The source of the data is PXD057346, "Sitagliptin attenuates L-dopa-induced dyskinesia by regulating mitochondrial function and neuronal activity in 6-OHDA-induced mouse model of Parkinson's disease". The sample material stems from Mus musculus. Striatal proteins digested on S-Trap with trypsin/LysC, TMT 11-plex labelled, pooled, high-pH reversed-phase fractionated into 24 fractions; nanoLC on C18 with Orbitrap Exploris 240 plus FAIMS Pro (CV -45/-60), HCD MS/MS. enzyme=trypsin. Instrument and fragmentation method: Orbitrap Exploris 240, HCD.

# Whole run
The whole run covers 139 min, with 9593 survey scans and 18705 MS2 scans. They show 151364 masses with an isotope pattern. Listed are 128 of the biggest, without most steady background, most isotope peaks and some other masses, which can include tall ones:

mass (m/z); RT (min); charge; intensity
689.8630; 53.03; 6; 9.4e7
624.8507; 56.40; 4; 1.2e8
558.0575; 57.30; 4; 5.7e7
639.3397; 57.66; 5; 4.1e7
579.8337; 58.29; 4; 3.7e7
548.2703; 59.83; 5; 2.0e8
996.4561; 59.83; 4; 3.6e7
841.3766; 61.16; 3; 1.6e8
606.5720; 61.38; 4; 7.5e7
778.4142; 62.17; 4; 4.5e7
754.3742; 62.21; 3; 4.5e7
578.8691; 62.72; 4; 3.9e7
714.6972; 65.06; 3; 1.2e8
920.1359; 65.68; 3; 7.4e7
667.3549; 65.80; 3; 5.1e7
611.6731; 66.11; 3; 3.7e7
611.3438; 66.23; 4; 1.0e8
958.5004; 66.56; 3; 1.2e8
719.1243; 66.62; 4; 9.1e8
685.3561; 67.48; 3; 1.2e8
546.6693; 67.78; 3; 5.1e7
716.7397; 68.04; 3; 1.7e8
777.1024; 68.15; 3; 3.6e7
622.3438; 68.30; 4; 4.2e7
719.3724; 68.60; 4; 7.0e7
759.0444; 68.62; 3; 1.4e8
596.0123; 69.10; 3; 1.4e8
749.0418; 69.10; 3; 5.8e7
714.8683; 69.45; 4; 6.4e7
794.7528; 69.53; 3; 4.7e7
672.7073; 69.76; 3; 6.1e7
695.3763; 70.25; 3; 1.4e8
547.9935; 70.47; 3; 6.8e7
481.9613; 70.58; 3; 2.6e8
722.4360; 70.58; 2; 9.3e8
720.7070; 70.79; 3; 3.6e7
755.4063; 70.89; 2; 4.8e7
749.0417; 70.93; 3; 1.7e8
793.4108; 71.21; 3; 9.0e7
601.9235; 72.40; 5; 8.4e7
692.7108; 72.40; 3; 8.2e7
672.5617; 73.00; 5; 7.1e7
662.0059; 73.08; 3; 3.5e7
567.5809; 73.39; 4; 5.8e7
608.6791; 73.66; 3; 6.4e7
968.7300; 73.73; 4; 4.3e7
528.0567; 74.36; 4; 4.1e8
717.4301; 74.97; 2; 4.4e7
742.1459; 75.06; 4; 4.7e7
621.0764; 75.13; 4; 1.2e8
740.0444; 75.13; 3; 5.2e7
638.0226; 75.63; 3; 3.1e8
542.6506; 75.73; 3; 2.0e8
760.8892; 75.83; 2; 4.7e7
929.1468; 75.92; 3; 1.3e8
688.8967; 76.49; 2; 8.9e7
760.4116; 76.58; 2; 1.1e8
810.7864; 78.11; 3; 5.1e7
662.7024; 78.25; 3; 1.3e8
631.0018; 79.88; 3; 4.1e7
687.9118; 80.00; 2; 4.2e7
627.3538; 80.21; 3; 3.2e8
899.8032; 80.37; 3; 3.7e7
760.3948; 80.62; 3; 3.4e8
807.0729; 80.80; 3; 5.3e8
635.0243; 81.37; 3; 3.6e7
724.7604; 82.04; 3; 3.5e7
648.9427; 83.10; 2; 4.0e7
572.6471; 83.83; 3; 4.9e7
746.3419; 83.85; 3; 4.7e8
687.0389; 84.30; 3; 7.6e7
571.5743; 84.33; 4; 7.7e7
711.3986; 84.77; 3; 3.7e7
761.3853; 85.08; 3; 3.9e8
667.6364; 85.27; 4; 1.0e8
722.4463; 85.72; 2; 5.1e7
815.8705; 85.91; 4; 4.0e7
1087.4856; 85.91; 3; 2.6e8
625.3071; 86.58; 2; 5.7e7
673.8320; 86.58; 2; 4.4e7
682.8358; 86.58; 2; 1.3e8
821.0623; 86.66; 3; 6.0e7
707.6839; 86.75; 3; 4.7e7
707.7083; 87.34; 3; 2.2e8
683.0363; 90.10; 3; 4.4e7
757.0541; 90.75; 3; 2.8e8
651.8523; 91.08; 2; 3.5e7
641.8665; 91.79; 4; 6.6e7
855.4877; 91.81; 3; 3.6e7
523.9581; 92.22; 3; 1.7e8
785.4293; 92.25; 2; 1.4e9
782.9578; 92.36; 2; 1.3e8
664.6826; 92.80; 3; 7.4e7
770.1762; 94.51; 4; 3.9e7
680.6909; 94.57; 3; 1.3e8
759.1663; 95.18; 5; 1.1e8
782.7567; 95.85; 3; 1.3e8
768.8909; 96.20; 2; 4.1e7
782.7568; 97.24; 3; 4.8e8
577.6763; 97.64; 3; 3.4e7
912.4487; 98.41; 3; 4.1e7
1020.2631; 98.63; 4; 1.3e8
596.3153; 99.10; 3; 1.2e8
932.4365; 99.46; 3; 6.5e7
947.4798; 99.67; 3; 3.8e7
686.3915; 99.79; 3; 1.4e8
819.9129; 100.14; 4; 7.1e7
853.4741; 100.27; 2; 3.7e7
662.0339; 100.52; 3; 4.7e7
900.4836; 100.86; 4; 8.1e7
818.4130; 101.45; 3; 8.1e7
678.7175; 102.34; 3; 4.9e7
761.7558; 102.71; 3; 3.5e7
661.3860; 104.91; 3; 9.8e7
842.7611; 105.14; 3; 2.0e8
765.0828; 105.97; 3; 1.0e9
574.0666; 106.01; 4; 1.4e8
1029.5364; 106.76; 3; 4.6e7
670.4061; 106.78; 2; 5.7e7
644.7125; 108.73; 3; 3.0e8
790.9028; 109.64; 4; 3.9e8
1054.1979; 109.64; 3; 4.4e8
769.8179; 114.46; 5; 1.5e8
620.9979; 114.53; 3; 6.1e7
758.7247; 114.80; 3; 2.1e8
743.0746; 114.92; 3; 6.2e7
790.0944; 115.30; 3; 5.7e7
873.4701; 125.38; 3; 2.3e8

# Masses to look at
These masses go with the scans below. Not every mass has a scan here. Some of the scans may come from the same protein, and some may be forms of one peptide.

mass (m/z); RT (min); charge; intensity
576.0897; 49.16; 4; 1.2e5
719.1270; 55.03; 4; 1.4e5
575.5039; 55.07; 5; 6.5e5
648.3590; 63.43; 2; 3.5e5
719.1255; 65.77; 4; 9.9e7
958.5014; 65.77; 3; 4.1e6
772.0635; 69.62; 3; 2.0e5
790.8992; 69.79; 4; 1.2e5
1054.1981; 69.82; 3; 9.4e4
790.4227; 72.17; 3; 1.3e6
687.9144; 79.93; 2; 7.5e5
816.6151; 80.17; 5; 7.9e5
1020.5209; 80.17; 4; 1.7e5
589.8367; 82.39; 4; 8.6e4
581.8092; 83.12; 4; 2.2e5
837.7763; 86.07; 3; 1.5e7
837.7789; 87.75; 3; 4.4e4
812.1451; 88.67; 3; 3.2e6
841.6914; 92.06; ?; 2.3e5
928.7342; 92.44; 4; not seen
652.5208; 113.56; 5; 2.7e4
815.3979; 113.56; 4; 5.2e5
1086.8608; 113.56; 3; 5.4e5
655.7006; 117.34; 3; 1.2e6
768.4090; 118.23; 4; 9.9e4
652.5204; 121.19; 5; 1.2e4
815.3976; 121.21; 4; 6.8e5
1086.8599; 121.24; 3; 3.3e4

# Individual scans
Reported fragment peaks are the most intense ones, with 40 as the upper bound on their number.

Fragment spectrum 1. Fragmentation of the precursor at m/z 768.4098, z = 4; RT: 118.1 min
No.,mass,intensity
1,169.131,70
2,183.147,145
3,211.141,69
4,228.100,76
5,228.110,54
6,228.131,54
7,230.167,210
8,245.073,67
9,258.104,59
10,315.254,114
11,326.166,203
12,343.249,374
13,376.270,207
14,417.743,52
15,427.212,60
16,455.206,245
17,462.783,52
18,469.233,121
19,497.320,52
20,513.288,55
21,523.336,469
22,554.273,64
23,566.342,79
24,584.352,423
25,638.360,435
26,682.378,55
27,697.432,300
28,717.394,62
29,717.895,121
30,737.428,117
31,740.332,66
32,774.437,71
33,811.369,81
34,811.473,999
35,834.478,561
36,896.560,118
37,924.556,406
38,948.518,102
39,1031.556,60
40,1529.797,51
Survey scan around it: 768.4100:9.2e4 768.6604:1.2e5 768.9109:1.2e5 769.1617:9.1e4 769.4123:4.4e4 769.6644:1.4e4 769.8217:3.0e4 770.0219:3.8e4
Ions assigned:
y1	376.270
y2	523.336
y3	638.360
y4	737.428
y5	834.478
y5++	417.743
y6	948.518
b1	343.249
b3	497.320
b4	584.352
b5	697.432
b6	811.473
b7	924.556
y7-CH4SO	1031.556
y12-CH4SO	1529.797
b4-H2O	566.342
a1	315.254
a7	896.560
internal IP-CO	183.147
internal IP	211.141
internal IN	228.131
internal DE	245.073
internal GEA	258.104
internal PLD	326.166
internal PLDE	455.206
internal PGSIN	469.233
internal PLDEV	554.273
cleaved tag	230.167
Likeliest peptide: (tmt)-IPGSINIPLDEVGEALQM(ox)NPVDFK(tmt) [almost certain, 99%]
Protein: Thiosulfate sulfurtransferase/rhodanese-like domain-containing protein 3 (Tstd3, Q9D0B5)

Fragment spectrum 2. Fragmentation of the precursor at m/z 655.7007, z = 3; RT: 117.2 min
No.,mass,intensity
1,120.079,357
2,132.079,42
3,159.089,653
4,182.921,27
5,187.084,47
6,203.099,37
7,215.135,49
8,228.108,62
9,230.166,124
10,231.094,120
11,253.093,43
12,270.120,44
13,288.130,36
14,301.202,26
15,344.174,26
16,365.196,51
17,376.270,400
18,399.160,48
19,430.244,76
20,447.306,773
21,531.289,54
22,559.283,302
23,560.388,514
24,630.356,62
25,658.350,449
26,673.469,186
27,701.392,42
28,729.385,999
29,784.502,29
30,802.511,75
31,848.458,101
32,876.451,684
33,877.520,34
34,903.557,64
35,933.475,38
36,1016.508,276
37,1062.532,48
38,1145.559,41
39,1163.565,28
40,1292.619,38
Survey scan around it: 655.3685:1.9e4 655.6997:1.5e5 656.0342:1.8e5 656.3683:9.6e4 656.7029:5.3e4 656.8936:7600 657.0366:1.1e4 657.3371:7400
Ions assigned:
y1	376.270
y2	447.306
y3	560.388
y4	673.469
y5	802.511
y6	903.557
b1	301.202
b2	430.244
b3	559.283
b4	658.350
b5	729.385
b6	876.451
b7	1062.532
b8	1163.565
b9	1292.619
y5-H2O	784.502
b8-H2O	1145.559
a3	531.289
a4	630.356
a5	701.392
a6	848.458
internal TE-CO	203.099
internal TE	231.094
internal WT-H2O	270.120
internal WT	288.130
internal TEL	344.174
imm(F)	120.079
imm(W)	159.089
cleaved tag	230.166
Likeliest peptide: (tmt)-AEEVAFWTELLAK(tmt) [almost certain, 99%]
Protein: Carboxylesterase 1C (Ces1c, P23953)

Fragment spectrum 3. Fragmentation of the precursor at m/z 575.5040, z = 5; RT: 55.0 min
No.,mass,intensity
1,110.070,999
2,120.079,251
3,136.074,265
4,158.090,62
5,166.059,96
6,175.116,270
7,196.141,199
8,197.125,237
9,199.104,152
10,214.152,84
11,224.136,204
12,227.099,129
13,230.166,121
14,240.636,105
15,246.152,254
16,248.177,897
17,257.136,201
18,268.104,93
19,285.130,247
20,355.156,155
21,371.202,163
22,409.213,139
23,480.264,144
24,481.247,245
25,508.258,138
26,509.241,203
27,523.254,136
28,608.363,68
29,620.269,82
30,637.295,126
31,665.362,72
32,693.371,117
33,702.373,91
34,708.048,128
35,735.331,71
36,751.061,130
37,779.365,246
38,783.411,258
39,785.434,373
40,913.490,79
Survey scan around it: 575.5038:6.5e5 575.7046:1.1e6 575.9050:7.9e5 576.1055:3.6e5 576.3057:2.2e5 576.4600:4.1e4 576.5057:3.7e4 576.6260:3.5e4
Ions assigned:
y1	175.116
y2	246.152
y3	409.213
y4	523.254
y5	637.295
y7	779.365
y1-NH3	158.090
y5-NH3	620.269
internal PEQ	355.156
imm(H)	110.070
imm(F)	120.079
imm(Y)	136.074
cleaved tag	230.166
Likeliest peptide: (tmt)-QLFHPEQLITGK(tmt)EDAANNYAR [highly likely, 90%]
Protein: Tubulin alpha-1B chain (Tuba1b, P05213) (or a close relative)

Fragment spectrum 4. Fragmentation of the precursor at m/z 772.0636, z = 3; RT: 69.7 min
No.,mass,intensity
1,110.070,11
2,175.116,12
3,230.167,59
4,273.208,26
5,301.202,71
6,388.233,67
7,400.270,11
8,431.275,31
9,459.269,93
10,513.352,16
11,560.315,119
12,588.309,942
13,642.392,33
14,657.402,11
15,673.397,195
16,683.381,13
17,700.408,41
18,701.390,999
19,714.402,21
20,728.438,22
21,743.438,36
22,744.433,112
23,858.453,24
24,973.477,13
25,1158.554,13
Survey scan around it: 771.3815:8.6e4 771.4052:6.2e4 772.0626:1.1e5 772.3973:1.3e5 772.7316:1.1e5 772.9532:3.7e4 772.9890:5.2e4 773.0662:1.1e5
Ions assigned:
y1	175.116
y6	714.402
y8	858.453
y9	973.477
y11	1158.554
b1	301.202
b2	400.270
b3	513.352
b4	642.392
b5	743.438
a1	273.208
cleaved tag	230.167
Likeliest peptide: (tmt)-AVLETPSTQGQDGSPESLIR [highly likely, 90%]
Protein: Cullin-9 (Cul9, Q80TT8)

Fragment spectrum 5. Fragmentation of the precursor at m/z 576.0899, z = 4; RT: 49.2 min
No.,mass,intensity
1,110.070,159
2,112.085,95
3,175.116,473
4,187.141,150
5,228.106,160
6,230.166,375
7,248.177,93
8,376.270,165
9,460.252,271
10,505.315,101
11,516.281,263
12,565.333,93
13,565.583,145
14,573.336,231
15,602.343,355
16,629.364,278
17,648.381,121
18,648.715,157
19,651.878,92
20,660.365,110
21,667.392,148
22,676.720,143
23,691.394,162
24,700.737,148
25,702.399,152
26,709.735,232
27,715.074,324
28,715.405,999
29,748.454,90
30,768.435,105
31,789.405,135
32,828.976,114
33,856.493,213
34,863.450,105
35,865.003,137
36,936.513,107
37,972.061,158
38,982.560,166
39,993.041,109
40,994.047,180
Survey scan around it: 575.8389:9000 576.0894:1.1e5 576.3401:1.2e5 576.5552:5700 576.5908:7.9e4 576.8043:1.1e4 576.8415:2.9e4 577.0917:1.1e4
Ions assigned:
y1	175.116
y4	516.281
y5	629.364
y13++	865.003
y15++	972.061
y15+++	648.381
b2	460.252
b3	573.336
b4	660.365
b5	789.405
b7++	602.343
b8++	651.878
b9++	702.399
b14+++	676.720
y6-NH3	768.435
y8-NH3	982.560
y11-NH3++	748.454
y13-NH3++	856.493
imm(R-NH3)	112.085
cleaved tag	230.166
y15+++ 13C	648.715
Likeliest peptide: (tmt)-ETISEGK(tmt)VTLRIQNVR [almost certain, 99%]
Protein: Myelin-oligodendrocyte glycoprotein (Mog, Q61885)

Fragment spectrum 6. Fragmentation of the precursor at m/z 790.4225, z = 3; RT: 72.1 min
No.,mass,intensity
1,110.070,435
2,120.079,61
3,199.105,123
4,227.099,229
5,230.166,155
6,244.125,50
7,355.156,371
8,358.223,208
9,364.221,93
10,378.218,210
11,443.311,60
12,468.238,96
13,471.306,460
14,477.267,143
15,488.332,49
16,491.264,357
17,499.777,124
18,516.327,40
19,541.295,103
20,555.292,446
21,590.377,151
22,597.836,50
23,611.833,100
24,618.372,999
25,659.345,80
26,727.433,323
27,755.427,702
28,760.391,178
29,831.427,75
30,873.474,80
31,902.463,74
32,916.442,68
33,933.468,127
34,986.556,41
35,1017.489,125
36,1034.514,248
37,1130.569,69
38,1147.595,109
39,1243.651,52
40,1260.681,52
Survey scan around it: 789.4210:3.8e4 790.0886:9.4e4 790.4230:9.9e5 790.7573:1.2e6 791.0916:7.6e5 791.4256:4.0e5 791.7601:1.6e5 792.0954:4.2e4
Ions assigned:
y7	933.468
y8	1034.514
y9	1147.595
y10	1260.681
b1	358.223
b2	471.306
b3	618.372
b4	755.427
b4++	378.218
b6++	491.264
b7++	555.292
b8++	611.833
y7-NH3	916.442
y8-NH3	1017.489
y9-NH3	1130.569
y10-NH3	1243.651
a2	443.311
a3	590.377
a4	727.433
internal PE-CO	199.105
internal PE	227.099
internal PEQ	355.156
internal PEQL	468.238
internal TGK(tmt)	516.327
internal GK(tmt)ED	659.345
imm(H)	110.070
imm(F)	120.079
cleaved tag	230.166
Likeliest peptide: (tmt)-QLFHPEQLITGK(tmt)EDAAN [almost certain, 99%]
Protein: Tubulin alpha-1B chain (Tuba1b, P05213) (or a close relative)

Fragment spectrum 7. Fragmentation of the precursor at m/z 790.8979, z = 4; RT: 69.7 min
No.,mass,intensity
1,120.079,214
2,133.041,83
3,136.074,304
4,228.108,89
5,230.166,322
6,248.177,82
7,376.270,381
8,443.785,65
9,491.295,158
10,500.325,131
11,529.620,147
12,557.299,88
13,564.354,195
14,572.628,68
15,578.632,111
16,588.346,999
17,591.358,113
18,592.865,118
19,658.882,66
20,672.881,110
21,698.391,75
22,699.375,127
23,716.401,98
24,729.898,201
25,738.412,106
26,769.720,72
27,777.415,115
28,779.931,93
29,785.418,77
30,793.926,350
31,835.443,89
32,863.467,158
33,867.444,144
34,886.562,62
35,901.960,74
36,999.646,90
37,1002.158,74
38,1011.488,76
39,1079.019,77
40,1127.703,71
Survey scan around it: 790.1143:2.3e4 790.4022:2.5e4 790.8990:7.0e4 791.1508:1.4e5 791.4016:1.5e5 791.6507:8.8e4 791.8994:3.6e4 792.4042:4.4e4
Ions assigned:
y1	376.270
y2	491.295
y3	588.346
y4	716.401
y5	863.467
b4	886.562
b4++	443.785
b5	999.646
b5++	500.325
b6	1127.703
b6++	564.354
b7++	592.865
b8++	672.881
b9++	729.898
b10++	793.926
b11++	867.444
b14++	1011.488
y4-H2O	698.391
y4-NH3	699.375
b10-NH3++	785.418
imm(F)	120.079
imm(C(cam))	133.041
imm(Y)	136.074
cleaved tag	230.166
Likeliest peptide: (tmt)-EK(tmt)GILQGC(cam)NQM(ox)C(cam)AGYLFQPDK(tmt) [almost certain, 99%]
Protein: Glutamate decarboxylase 1 (Gad1, P48318)

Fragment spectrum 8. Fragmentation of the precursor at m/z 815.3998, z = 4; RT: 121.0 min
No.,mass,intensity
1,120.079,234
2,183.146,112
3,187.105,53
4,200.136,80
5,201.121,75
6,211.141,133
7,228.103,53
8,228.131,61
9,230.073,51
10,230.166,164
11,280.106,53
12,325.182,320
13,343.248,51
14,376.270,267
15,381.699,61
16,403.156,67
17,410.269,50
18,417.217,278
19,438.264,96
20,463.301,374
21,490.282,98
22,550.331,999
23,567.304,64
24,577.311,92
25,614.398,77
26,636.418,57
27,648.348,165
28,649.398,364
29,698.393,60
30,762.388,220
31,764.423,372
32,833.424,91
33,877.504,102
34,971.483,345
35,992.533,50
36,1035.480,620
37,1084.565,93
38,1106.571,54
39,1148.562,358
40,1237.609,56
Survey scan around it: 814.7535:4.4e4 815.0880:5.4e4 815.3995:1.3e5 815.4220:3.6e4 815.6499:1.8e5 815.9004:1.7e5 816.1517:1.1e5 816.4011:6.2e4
Ions assigned:
y1	376.270
y2	463.301
y3	550.331
y4	649.398
y5	764.423
y6	877.504
y7	992.533
y8	1106.571
y9	1237.609
b1	343.248
b2	490.282
b3	577.311
b4	648.348
b5	762.388
b6	833.424
b8	1035.480
b9	1148.562
b5-CH4SO	698.393
b8-CH4SO	971.483
b9-CH4SO	1084.565
internal LP-CO	183.146
internal VS	187.105
internal LN-CO	200.136
internal LP	211.141
internal LN	228.131
internal ND	230.073
internal PLN	325.182
internal IEC(cam)	403.156
internal LPLN	438.264
internal PLNIE	567.304
imm(F)	120.079
cleaved tag	230.166
Likeliest peptide: (tmt)-LM(ox)SANASDLPLNIEC(cam)FMNDLDVSSK(tmt) [almost certain, 99%]
Protein: Heat shock 70 kDa protein 4L (Hspa4l, P48722)

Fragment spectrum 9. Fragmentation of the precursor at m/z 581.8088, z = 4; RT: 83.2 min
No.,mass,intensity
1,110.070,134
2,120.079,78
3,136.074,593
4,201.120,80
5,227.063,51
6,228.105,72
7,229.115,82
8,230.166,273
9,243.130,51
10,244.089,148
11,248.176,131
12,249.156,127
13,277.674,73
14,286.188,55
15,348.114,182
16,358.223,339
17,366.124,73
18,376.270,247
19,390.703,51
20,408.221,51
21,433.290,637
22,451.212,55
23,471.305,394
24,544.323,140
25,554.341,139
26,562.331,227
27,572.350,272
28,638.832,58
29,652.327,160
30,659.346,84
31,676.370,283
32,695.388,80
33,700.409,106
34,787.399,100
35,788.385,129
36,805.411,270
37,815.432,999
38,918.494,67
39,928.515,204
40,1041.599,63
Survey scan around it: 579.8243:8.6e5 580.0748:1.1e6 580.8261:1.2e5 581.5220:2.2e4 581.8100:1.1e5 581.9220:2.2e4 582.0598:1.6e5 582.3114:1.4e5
Ions assigned:
y1	376.270
y2	433.290
y3	562.331
y4	676.370
y5	805.411
y6	918.494
b1	358.223
b2	471.305
b3	572.350
b4	700.409
b5	815.432
b6	928.515
b7	1041.599
y3-H2O	544.323
y4-NH3	659.346
y5-H2O	787.399
y5-NH3	788.385
b3-H2O	554.341
internal DL-CO	201.120
internal DL	229.115
internal IE	243.130
internal QD	244.089
internal N(deam)SY-H2O	348.114
internal N(deam)SY	366.124
imm(Y)	136.074
cleaved tag	230.166
Likeliest peptide: (tmt)-QLTQDLLN(deam)SYIENEGK(tmt) [about even, 45%]; alternatively (tmt)-QLTQDLLNSYIENEGK(tmt) isolated at M+1 [about even, 40%]
Protein: Heat shock 70 kDa protein 4L (Hspa4l, P48722)

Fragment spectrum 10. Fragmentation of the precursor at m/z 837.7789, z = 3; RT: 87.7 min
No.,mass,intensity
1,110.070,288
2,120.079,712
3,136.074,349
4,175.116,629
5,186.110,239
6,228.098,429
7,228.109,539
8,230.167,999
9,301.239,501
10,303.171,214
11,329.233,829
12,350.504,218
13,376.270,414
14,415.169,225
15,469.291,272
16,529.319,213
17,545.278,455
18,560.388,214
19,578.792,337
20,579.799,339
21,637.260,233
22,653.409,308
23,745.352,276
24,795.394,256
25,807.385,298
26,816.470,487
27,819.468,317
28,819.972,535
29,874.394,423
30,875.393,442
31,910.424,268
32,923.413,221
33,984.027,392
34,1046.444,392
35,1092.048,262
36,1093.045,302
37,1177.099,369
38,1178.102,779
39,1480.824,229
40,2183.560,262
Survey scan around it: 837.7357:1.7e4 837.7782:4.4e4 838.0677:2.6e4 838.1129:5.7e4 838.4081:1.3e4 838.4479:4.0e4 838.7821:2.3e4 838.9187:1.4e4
Ions assigned:
y1	175.116
y4	545.278
y6	745.352
y7	874.394
y9	1046.444
y20++	1092.048
b1	329.233
b5	653.409
b6	816.470
b14++	819.468
b17++	984.027
y3-NH3	415.169
a1	301.239
imm(Y)	136.074
cleaved tag	230.167
b14++ 13C	819.972
y7 13C	875.393
Likeliest peptide: (tmt)-VIGPGYPIRALVGDEAELPC(cam)R [highly likely, 90%]
Protein: Myelin-oligodendrocyte glycoprotein (Mog, Q61885)

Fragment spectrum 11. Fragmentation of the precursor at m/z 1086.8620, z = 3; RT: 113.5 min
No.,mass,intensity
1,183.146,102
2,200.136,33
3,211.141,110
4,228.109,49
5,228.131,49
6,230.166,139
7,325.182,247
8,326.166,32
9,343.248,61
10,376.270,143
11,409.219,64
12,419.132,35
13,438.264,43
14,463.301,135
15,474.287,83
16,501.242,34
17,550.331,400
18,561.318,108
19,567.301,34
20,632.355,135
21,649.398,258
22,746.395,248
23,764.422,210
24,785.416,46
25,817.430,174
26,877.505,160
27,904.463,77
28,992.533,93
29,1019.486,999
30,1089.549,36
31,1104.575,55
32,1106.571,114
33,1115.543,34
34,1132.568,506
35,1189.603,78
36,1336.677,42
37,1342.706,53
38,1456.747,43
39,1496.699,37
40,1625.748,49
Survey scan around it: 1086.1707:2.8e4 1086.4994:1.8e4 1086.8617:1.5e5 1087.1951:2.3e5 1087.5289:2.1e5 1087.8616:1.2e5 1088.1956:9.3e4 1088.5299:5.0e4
Same neutral mass as scan 8, in a different charge state, but 8 min earlier. A modification may sit on another residue here, which would move the fragments between the two sites. The peaks in common include that scan's y1, y2, y3, y4, y5, y6, y7 and y8.
Ions assigned:
y1	376.270
y2	463.301
y3	550.331
y4	649.398
y5	764.422
y6	877.505
y7	992.533
y8	1106.571
b1	343.248
b2	474.287
b3	561.318
b4	632.355
b5	746.395
b6	817.430
b7	904.463
b8	1019.486
b9	1132.568
b11	1342.706
b12	1456.747
y8-NH3	1089.549
y9-CH4SO	1189.603
y10-CH4SO	1336.677
y11-CH4SO	1496.699
y12-CH4SO	1625.748
b9-NH3	1115.543
a9	1104.575
internal LP-CO	183.146
internal LN-CO	200.136
internal LP	211.141
internal LN	228.131
internal PLN	325.182
internal DLP	326.166
internal LPLN	438.264
internal PLNIE	567.301
cleaved tag	230.166
Likeliest peptide: (tmt)-LMSANASDLPLNIEC(cam)FM(ox)NDLDVSSK(tmt) [almost certain, 99%]
Protein: Heat shock 70 kDa protein 4L (Hspa4l, P48722)

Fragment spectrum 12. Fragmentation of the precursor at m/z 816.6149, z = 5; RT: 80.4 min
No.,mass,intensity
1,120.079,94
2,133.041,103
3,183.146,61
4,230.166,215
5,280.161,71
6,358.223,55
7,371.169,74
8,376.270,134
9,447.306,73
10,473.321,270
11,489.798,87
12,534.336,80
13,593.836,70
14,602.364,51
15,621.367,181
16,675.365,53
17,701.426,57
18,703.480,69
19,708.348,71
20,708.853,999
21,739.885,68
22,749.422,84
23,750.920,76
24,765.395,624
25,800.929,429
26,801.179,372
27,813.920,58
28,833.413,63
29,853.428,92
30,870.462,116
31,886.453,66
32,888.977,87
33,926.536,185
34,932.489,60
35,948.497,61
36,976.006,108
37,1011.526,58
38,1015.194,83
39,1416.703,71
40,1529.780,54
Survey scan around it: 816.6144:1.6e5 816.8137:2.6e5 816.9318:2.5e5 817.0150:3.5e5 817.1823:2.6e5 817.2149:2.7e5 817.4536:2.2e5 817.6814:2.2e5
Ions assigned:
y1	376.270
y2	473.321
y3	602.364
y4	701.426
y6	926.536
y9++	750.920
y11++	888.977
y12++	932.489
y13++	976.006
y14++	1011.526
b4++	489.798
b7	1416.703
b7++	708.853
b8	1529.780
b8++	765.395
b9++	813.920
b10++	870.462
internal PLC(cam)	371.169
imm(F)	120.079
imm(C(cam))	133.041
cleaved tag	230.166
Likeliest peptide: (tmt)-K(tmt)LYDYC(cam)DIPLC(cam)ASASSFEC(cam)GK(tmt)PQVEPK(tmt) [almost certain, 99%]
Protein: Plasminogen (Plg, P20918)

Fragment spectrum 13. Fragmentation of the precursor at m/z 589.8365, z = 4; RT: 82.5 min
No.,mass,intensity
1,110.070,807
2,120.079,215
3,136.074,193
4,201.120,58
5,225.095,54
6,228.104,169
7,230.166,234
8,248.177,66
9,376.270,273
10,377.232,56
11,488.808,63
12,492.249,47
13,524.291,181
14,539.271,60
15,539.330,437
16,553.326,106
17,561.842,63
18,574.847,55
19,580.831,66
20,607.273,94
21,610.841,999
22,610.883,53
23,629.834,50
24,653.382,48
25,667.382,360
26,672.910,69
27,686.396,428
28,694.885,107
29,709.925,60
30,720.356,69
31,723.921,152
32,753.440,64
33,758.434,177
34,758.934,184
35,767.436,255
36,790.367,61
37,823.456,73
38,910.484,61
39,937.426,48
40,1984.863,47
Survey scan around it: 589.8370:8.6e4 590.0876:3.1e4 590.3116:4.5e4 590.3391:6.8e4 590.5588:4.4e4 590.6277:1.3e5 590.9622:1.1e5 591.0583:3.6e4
Ions assigned:
y1	376.270
y2	539.330
y3	686.396
y4	823.456
y5	910.484
b1	377.232
b4++	488.808
b5++	553.326
b6++	610.841
b7++	667.382
b8++	723.921
b9++	767.436
b9-H2O++	758.434
internal LS	201.120
internal SH	225.095
imm(H)	110.070
imm(F)	120.079
imm(Y)	136.074
cleaved tag	230.166
b9-H2O++ 13C	758.934
Likeliest peptide: (tmt)-FIEK(tmt)EDLLSHFYK(tmt) [almost certain, 99%]
Protein: Acyl-CoA:lysophosphatidylglycerol acyltransferase 1 (Lpgat1, Q91YX5)

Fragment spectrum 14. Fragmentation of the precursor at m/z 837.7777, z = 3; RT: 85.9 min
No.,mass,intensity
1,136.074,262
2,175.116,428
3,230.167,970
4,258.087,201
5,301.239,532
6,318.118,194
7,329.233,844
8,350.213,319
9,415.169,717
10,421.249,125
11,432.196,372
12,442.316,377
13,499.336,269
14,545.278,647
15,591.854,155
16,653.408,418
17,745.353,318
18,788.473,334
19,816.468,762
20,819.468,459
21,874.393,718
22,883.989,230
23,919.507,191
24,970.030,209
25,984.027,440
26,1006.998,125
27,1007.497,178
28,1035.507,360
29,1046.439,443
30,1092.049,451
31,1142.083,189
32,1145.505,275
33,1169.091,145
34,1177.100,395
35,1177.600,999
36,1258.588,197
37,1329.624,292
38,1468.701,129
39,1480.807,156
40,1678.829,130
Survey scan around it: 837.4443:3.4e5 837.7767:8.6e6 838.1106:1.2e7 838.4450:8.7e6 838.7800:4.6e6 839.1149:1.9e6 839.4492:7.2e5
Same precursor as scan 10, but 2 min earlier. The peaks in common include that scan's b14++, b17++, y1, y4, y6, y7, y9 and y20++.
Ions assigned:
y1	175.116
y3	432.196
y4	545.278
y6	745.353
y7	874.393
y9	1046.439
y10	1145.505
y11	1258.588
y12	1329.624
y18++	1006.998
y19++	1035.507
y20++	1092.049
b1	329.233
b2	442.316
b3	499.336
b5	653.408
b6	816.468
b9++	591.854
b14++	819.468
b15++	883.989
b16++	919.507
b17++	984.027
y2-NH3	318.118
y3-NH3	415.169
y13-NH3	1468.701
y15-NH3	1678.829
a1	301.239
a6	788.473
internal PC(cam)	258.087
imm(Y)	136.074
cleaved tag	230.167
y18++ 13C	1007.497
Likeliest peptide: (tmt)-VIGPGYPIRALVGDEAELPC(cam)R [almost certain, 99%]
Protein: Myelin-oligodendrocyte glycoprotein (Mog, Q61885)

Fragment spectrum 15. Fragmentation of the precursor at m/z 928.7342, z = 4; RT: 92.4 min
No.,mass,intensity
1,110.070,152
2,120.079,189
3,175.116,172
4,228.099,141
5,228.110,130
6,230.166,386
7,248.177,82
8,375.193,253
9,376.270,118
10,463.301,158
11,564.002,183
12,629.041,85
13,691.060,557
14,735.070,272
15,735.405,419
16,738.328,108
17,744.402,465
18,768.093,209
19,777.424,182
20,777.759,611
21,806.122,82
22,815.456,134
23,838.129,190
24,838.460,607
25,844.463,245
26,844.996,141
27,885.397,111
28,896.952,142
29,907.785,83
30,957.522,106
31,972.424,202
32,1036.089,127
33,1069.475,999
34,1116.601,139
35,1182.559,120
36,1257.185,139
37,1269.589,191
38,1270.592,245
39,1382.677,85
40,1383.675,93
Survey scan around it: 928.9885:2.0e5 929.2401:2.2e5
Ions assigned:
y1	175.116
y3	375.193
y6	738.328
y7	885.397
y8	972.424
y9	1069.475
y10	1182.559
y11	1269.589
y12	1382.677
b9++	844.996
b11+++	629.041
b13++	1036.089
b13+++	691.060
b14+++	744.402
b15+++	777.424
b17-NH3++	1257.185
imm(F)	120.079
cleaved tag	230.166
y11 13C	1270.592
y12 13C	1383.675
Likeliest peptide: (tmt)-ETSENALK(tmt)K(tmt)PVADC(cam)VISIPSFFTDAER [highly likely, 90%]
Protein: Heat shock 70 kDa protein 4L (Hspa4l, P48722)

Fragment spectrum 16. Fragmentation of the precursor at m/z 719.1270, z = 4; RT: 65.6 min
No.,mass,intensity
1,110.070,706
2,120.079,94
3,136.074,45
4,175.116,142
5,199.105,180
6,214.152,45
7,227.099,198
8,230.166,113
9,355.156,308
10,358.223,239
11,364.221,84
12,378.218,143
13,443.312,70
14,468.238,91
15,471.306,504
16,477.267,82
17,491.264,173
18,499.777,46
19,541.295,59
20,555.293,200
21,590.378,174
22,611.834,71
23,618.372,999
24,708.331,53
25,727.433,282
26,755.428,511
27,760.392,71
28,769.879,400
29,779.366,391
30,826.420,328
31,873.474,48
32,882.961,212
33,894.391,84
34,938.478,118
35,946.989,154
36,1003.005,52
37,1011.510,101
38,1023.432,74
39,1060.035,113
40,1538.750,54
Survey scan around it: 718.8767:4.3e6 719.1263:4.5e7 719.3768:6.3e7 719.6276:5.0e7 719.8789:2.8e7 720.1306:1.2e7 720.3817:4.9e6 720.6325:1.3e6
Relative to scan 6, this peptide measures about 504.23 Da heavier. The peaks in common include scan 6's b1, b2, b3, b4, b4++, b6++, b7++ and b8++. Moved by the same mass: that scan's y8 to 1538.750 (y12 here).
Ions assigned:
y1	175.116
y6	708.331
y7	779.366
y8	894.391
y9	1023.432
y12	1538.750
y12++	769.879
y13++	826.420
y14++	882.961
y15++	946.989
y16++	1011.510
y17++	1060.035
b1	358.223
b2	471.306
b3	618.372
b4	755.428
b4++	378.218
b6++	491.264
b7++	555.293
b8++	611.834
y15-NH3++	938.478
y16-NH3++	1003.005
a2	443.312
a3	590.378
a4	727.433
internal PE-CO	199.105
internal PE	227.099
internal PEQ	355.156
internal PEQL	468.238
imm(H)	110.070
imm(F)	120.079
imm(Y)	136.074
cleaved tag	230.166
Likeliest peptide: (tmt)-QLFHPEQLITGK(tmt)EDAANNYAR [almost certain, 99%]
Protein: Tubulin alpha-1B chain (Tuba1b, P05213) (or a close relative)

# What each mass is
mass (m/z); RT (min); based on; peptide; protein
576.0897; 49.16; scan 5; (tmt)-ETISEGK(tmt)VTLRIQNVR; Mog
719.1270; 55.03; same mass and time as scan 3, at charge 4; (tmt)-QLFHPEQLITGK(tmt)EDAANNYAR; Tuba1b (or a close relative)
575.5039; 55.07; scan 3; (tmt)-QLFHPEQLITGK(tmt)EDAANNYAR; Tuba1b (or a close relative)
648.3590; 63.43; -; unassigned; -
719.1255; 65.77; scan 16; (tmt)-QLFHPEQLITGK(tmt)EDAANNYAR; Tuba1b (or a close relative)
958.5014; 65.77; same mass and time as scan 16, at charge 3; (tmt)-QLFHPEQLITGK(tmt)EDAANNYAR; Tuba1b (or a close relative)
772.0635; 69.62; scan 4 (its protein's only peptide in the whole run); (tmt)-AVLETPSTQGQDGSPESLIR; Cul9 (rests on one peptide)
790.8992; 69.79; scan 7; (tmt)-EK(tmt)GILQGC(cam)NQM(ox)C(cam)AGYLFQPDK(tmt); Gad1
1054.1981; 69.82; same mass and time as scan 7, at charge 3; (tmt)-EK(tmt)GILQGC(cam)NQM(ox)C(cam)AGYLFQPDK(tmt); Gad1
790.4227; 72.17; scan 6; (tmt)-QLFHPEQLITGK(tmt)EDAAN; Tuba1b (or a close relative)
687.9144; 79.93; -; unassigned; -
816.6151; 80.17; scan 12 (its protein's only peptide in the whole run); (tmt)-K(tmt)LYDYC(cam)DIPLC(cam)ASASSFEC(cam)GK(tmt)PQVEPK(tmt); Plg (rests on one peptide)
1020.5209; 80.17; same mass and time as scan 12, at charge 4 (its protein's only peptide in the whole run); (tmt)-K(tmt)LYDYC(cam)DIPLC(cam)ASASSFEC(cam)GK(tmt)PQVEPK(tmt); Plg (rests on one peptide)
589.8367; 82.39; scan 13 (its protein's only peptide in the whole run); (tmt)-FIEK(tmt)EDLLSHFYK(tmt); Lpgat1 (rests on one peptide)
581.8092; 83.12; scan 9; (tmt)-QLTQDLLN(deam)SYIENEGK(tmt) (uncertain); Hspa4l
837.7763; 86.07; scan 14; (tmt)-VIGPGYPIRALVGDEAELPC(cam)R; Mog
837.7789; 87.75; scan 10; (tmt)-VIGPGYPIRALVGDEAELPC(cam)R; Mog
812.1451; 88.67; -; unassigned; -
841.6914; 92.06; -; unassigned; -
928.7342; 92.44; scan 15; (tmt)-ETSENALK(tmt)K(tmt)PVADC(cam)VISIPSFFTDAER; Hspa4l
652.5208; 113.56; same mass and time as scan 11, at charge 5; (tmt)-LMSANASDLPLNIEC(cam)FM(ox)NDLDVSSK(tmt); Hspa4l
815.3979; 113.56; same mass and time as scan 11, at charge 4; (tmt)-LMSANASDLPLNIEC(cam)FM(ox)NDLDVSSK(tmt); Hspa4l
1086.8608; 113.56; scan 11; (tmt)-LMSANASDLPLNIEC(cam)FM(ox)NDLDVSSK(tmt); Hspa4l
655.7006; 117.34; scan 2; (tmt)-AEEVAFWTELLAK(tmt); Ces1c
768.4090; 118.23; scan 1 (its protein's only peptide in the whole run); (tmt)-IPGSINIPLDEVGEALQM(ox)NPVDFK(tmt); Tstd3 (rests on one peptide)
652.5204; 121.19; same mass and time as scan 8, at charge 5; (tmt)-LM(ox)SANASDLPLNIEC(cam)FMNDLDVSSK(tmt); Hspa4l
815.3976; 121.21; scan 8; (tmt)-LM(ox)SANASDLPLNIEC(cam)FMNDLDVSSK(tmt); Hspa4l
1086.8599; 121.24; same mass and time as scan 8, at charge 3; (tmt)-LM(ox)SANASDLPLNIEC(cam)FMNDLDVSSK(tmt); Hspa4l

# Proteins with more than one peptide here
- Scans 3, 6 and 16: 2 peptides of Tubulin alpha-1B chain (Tuba1b, P05213). These scans cover residues 85-105 of its 451 residues. Each could also come from a close relative.
- Scans 5, 10 and 14: 2 peptides of Myelin-oligodendrocyte glycoprotein (Mog, Q61885). These scans cover residues 33-53 and 102-117 of its 246 residues.
- Scans 8, 9, 11 and 15: 3 peptides of Heat shock 70 kDa protein 4L (Hspa4l, P48722). These scans cover residues 127-153, 276-300 and 591-606 of its 838 residues.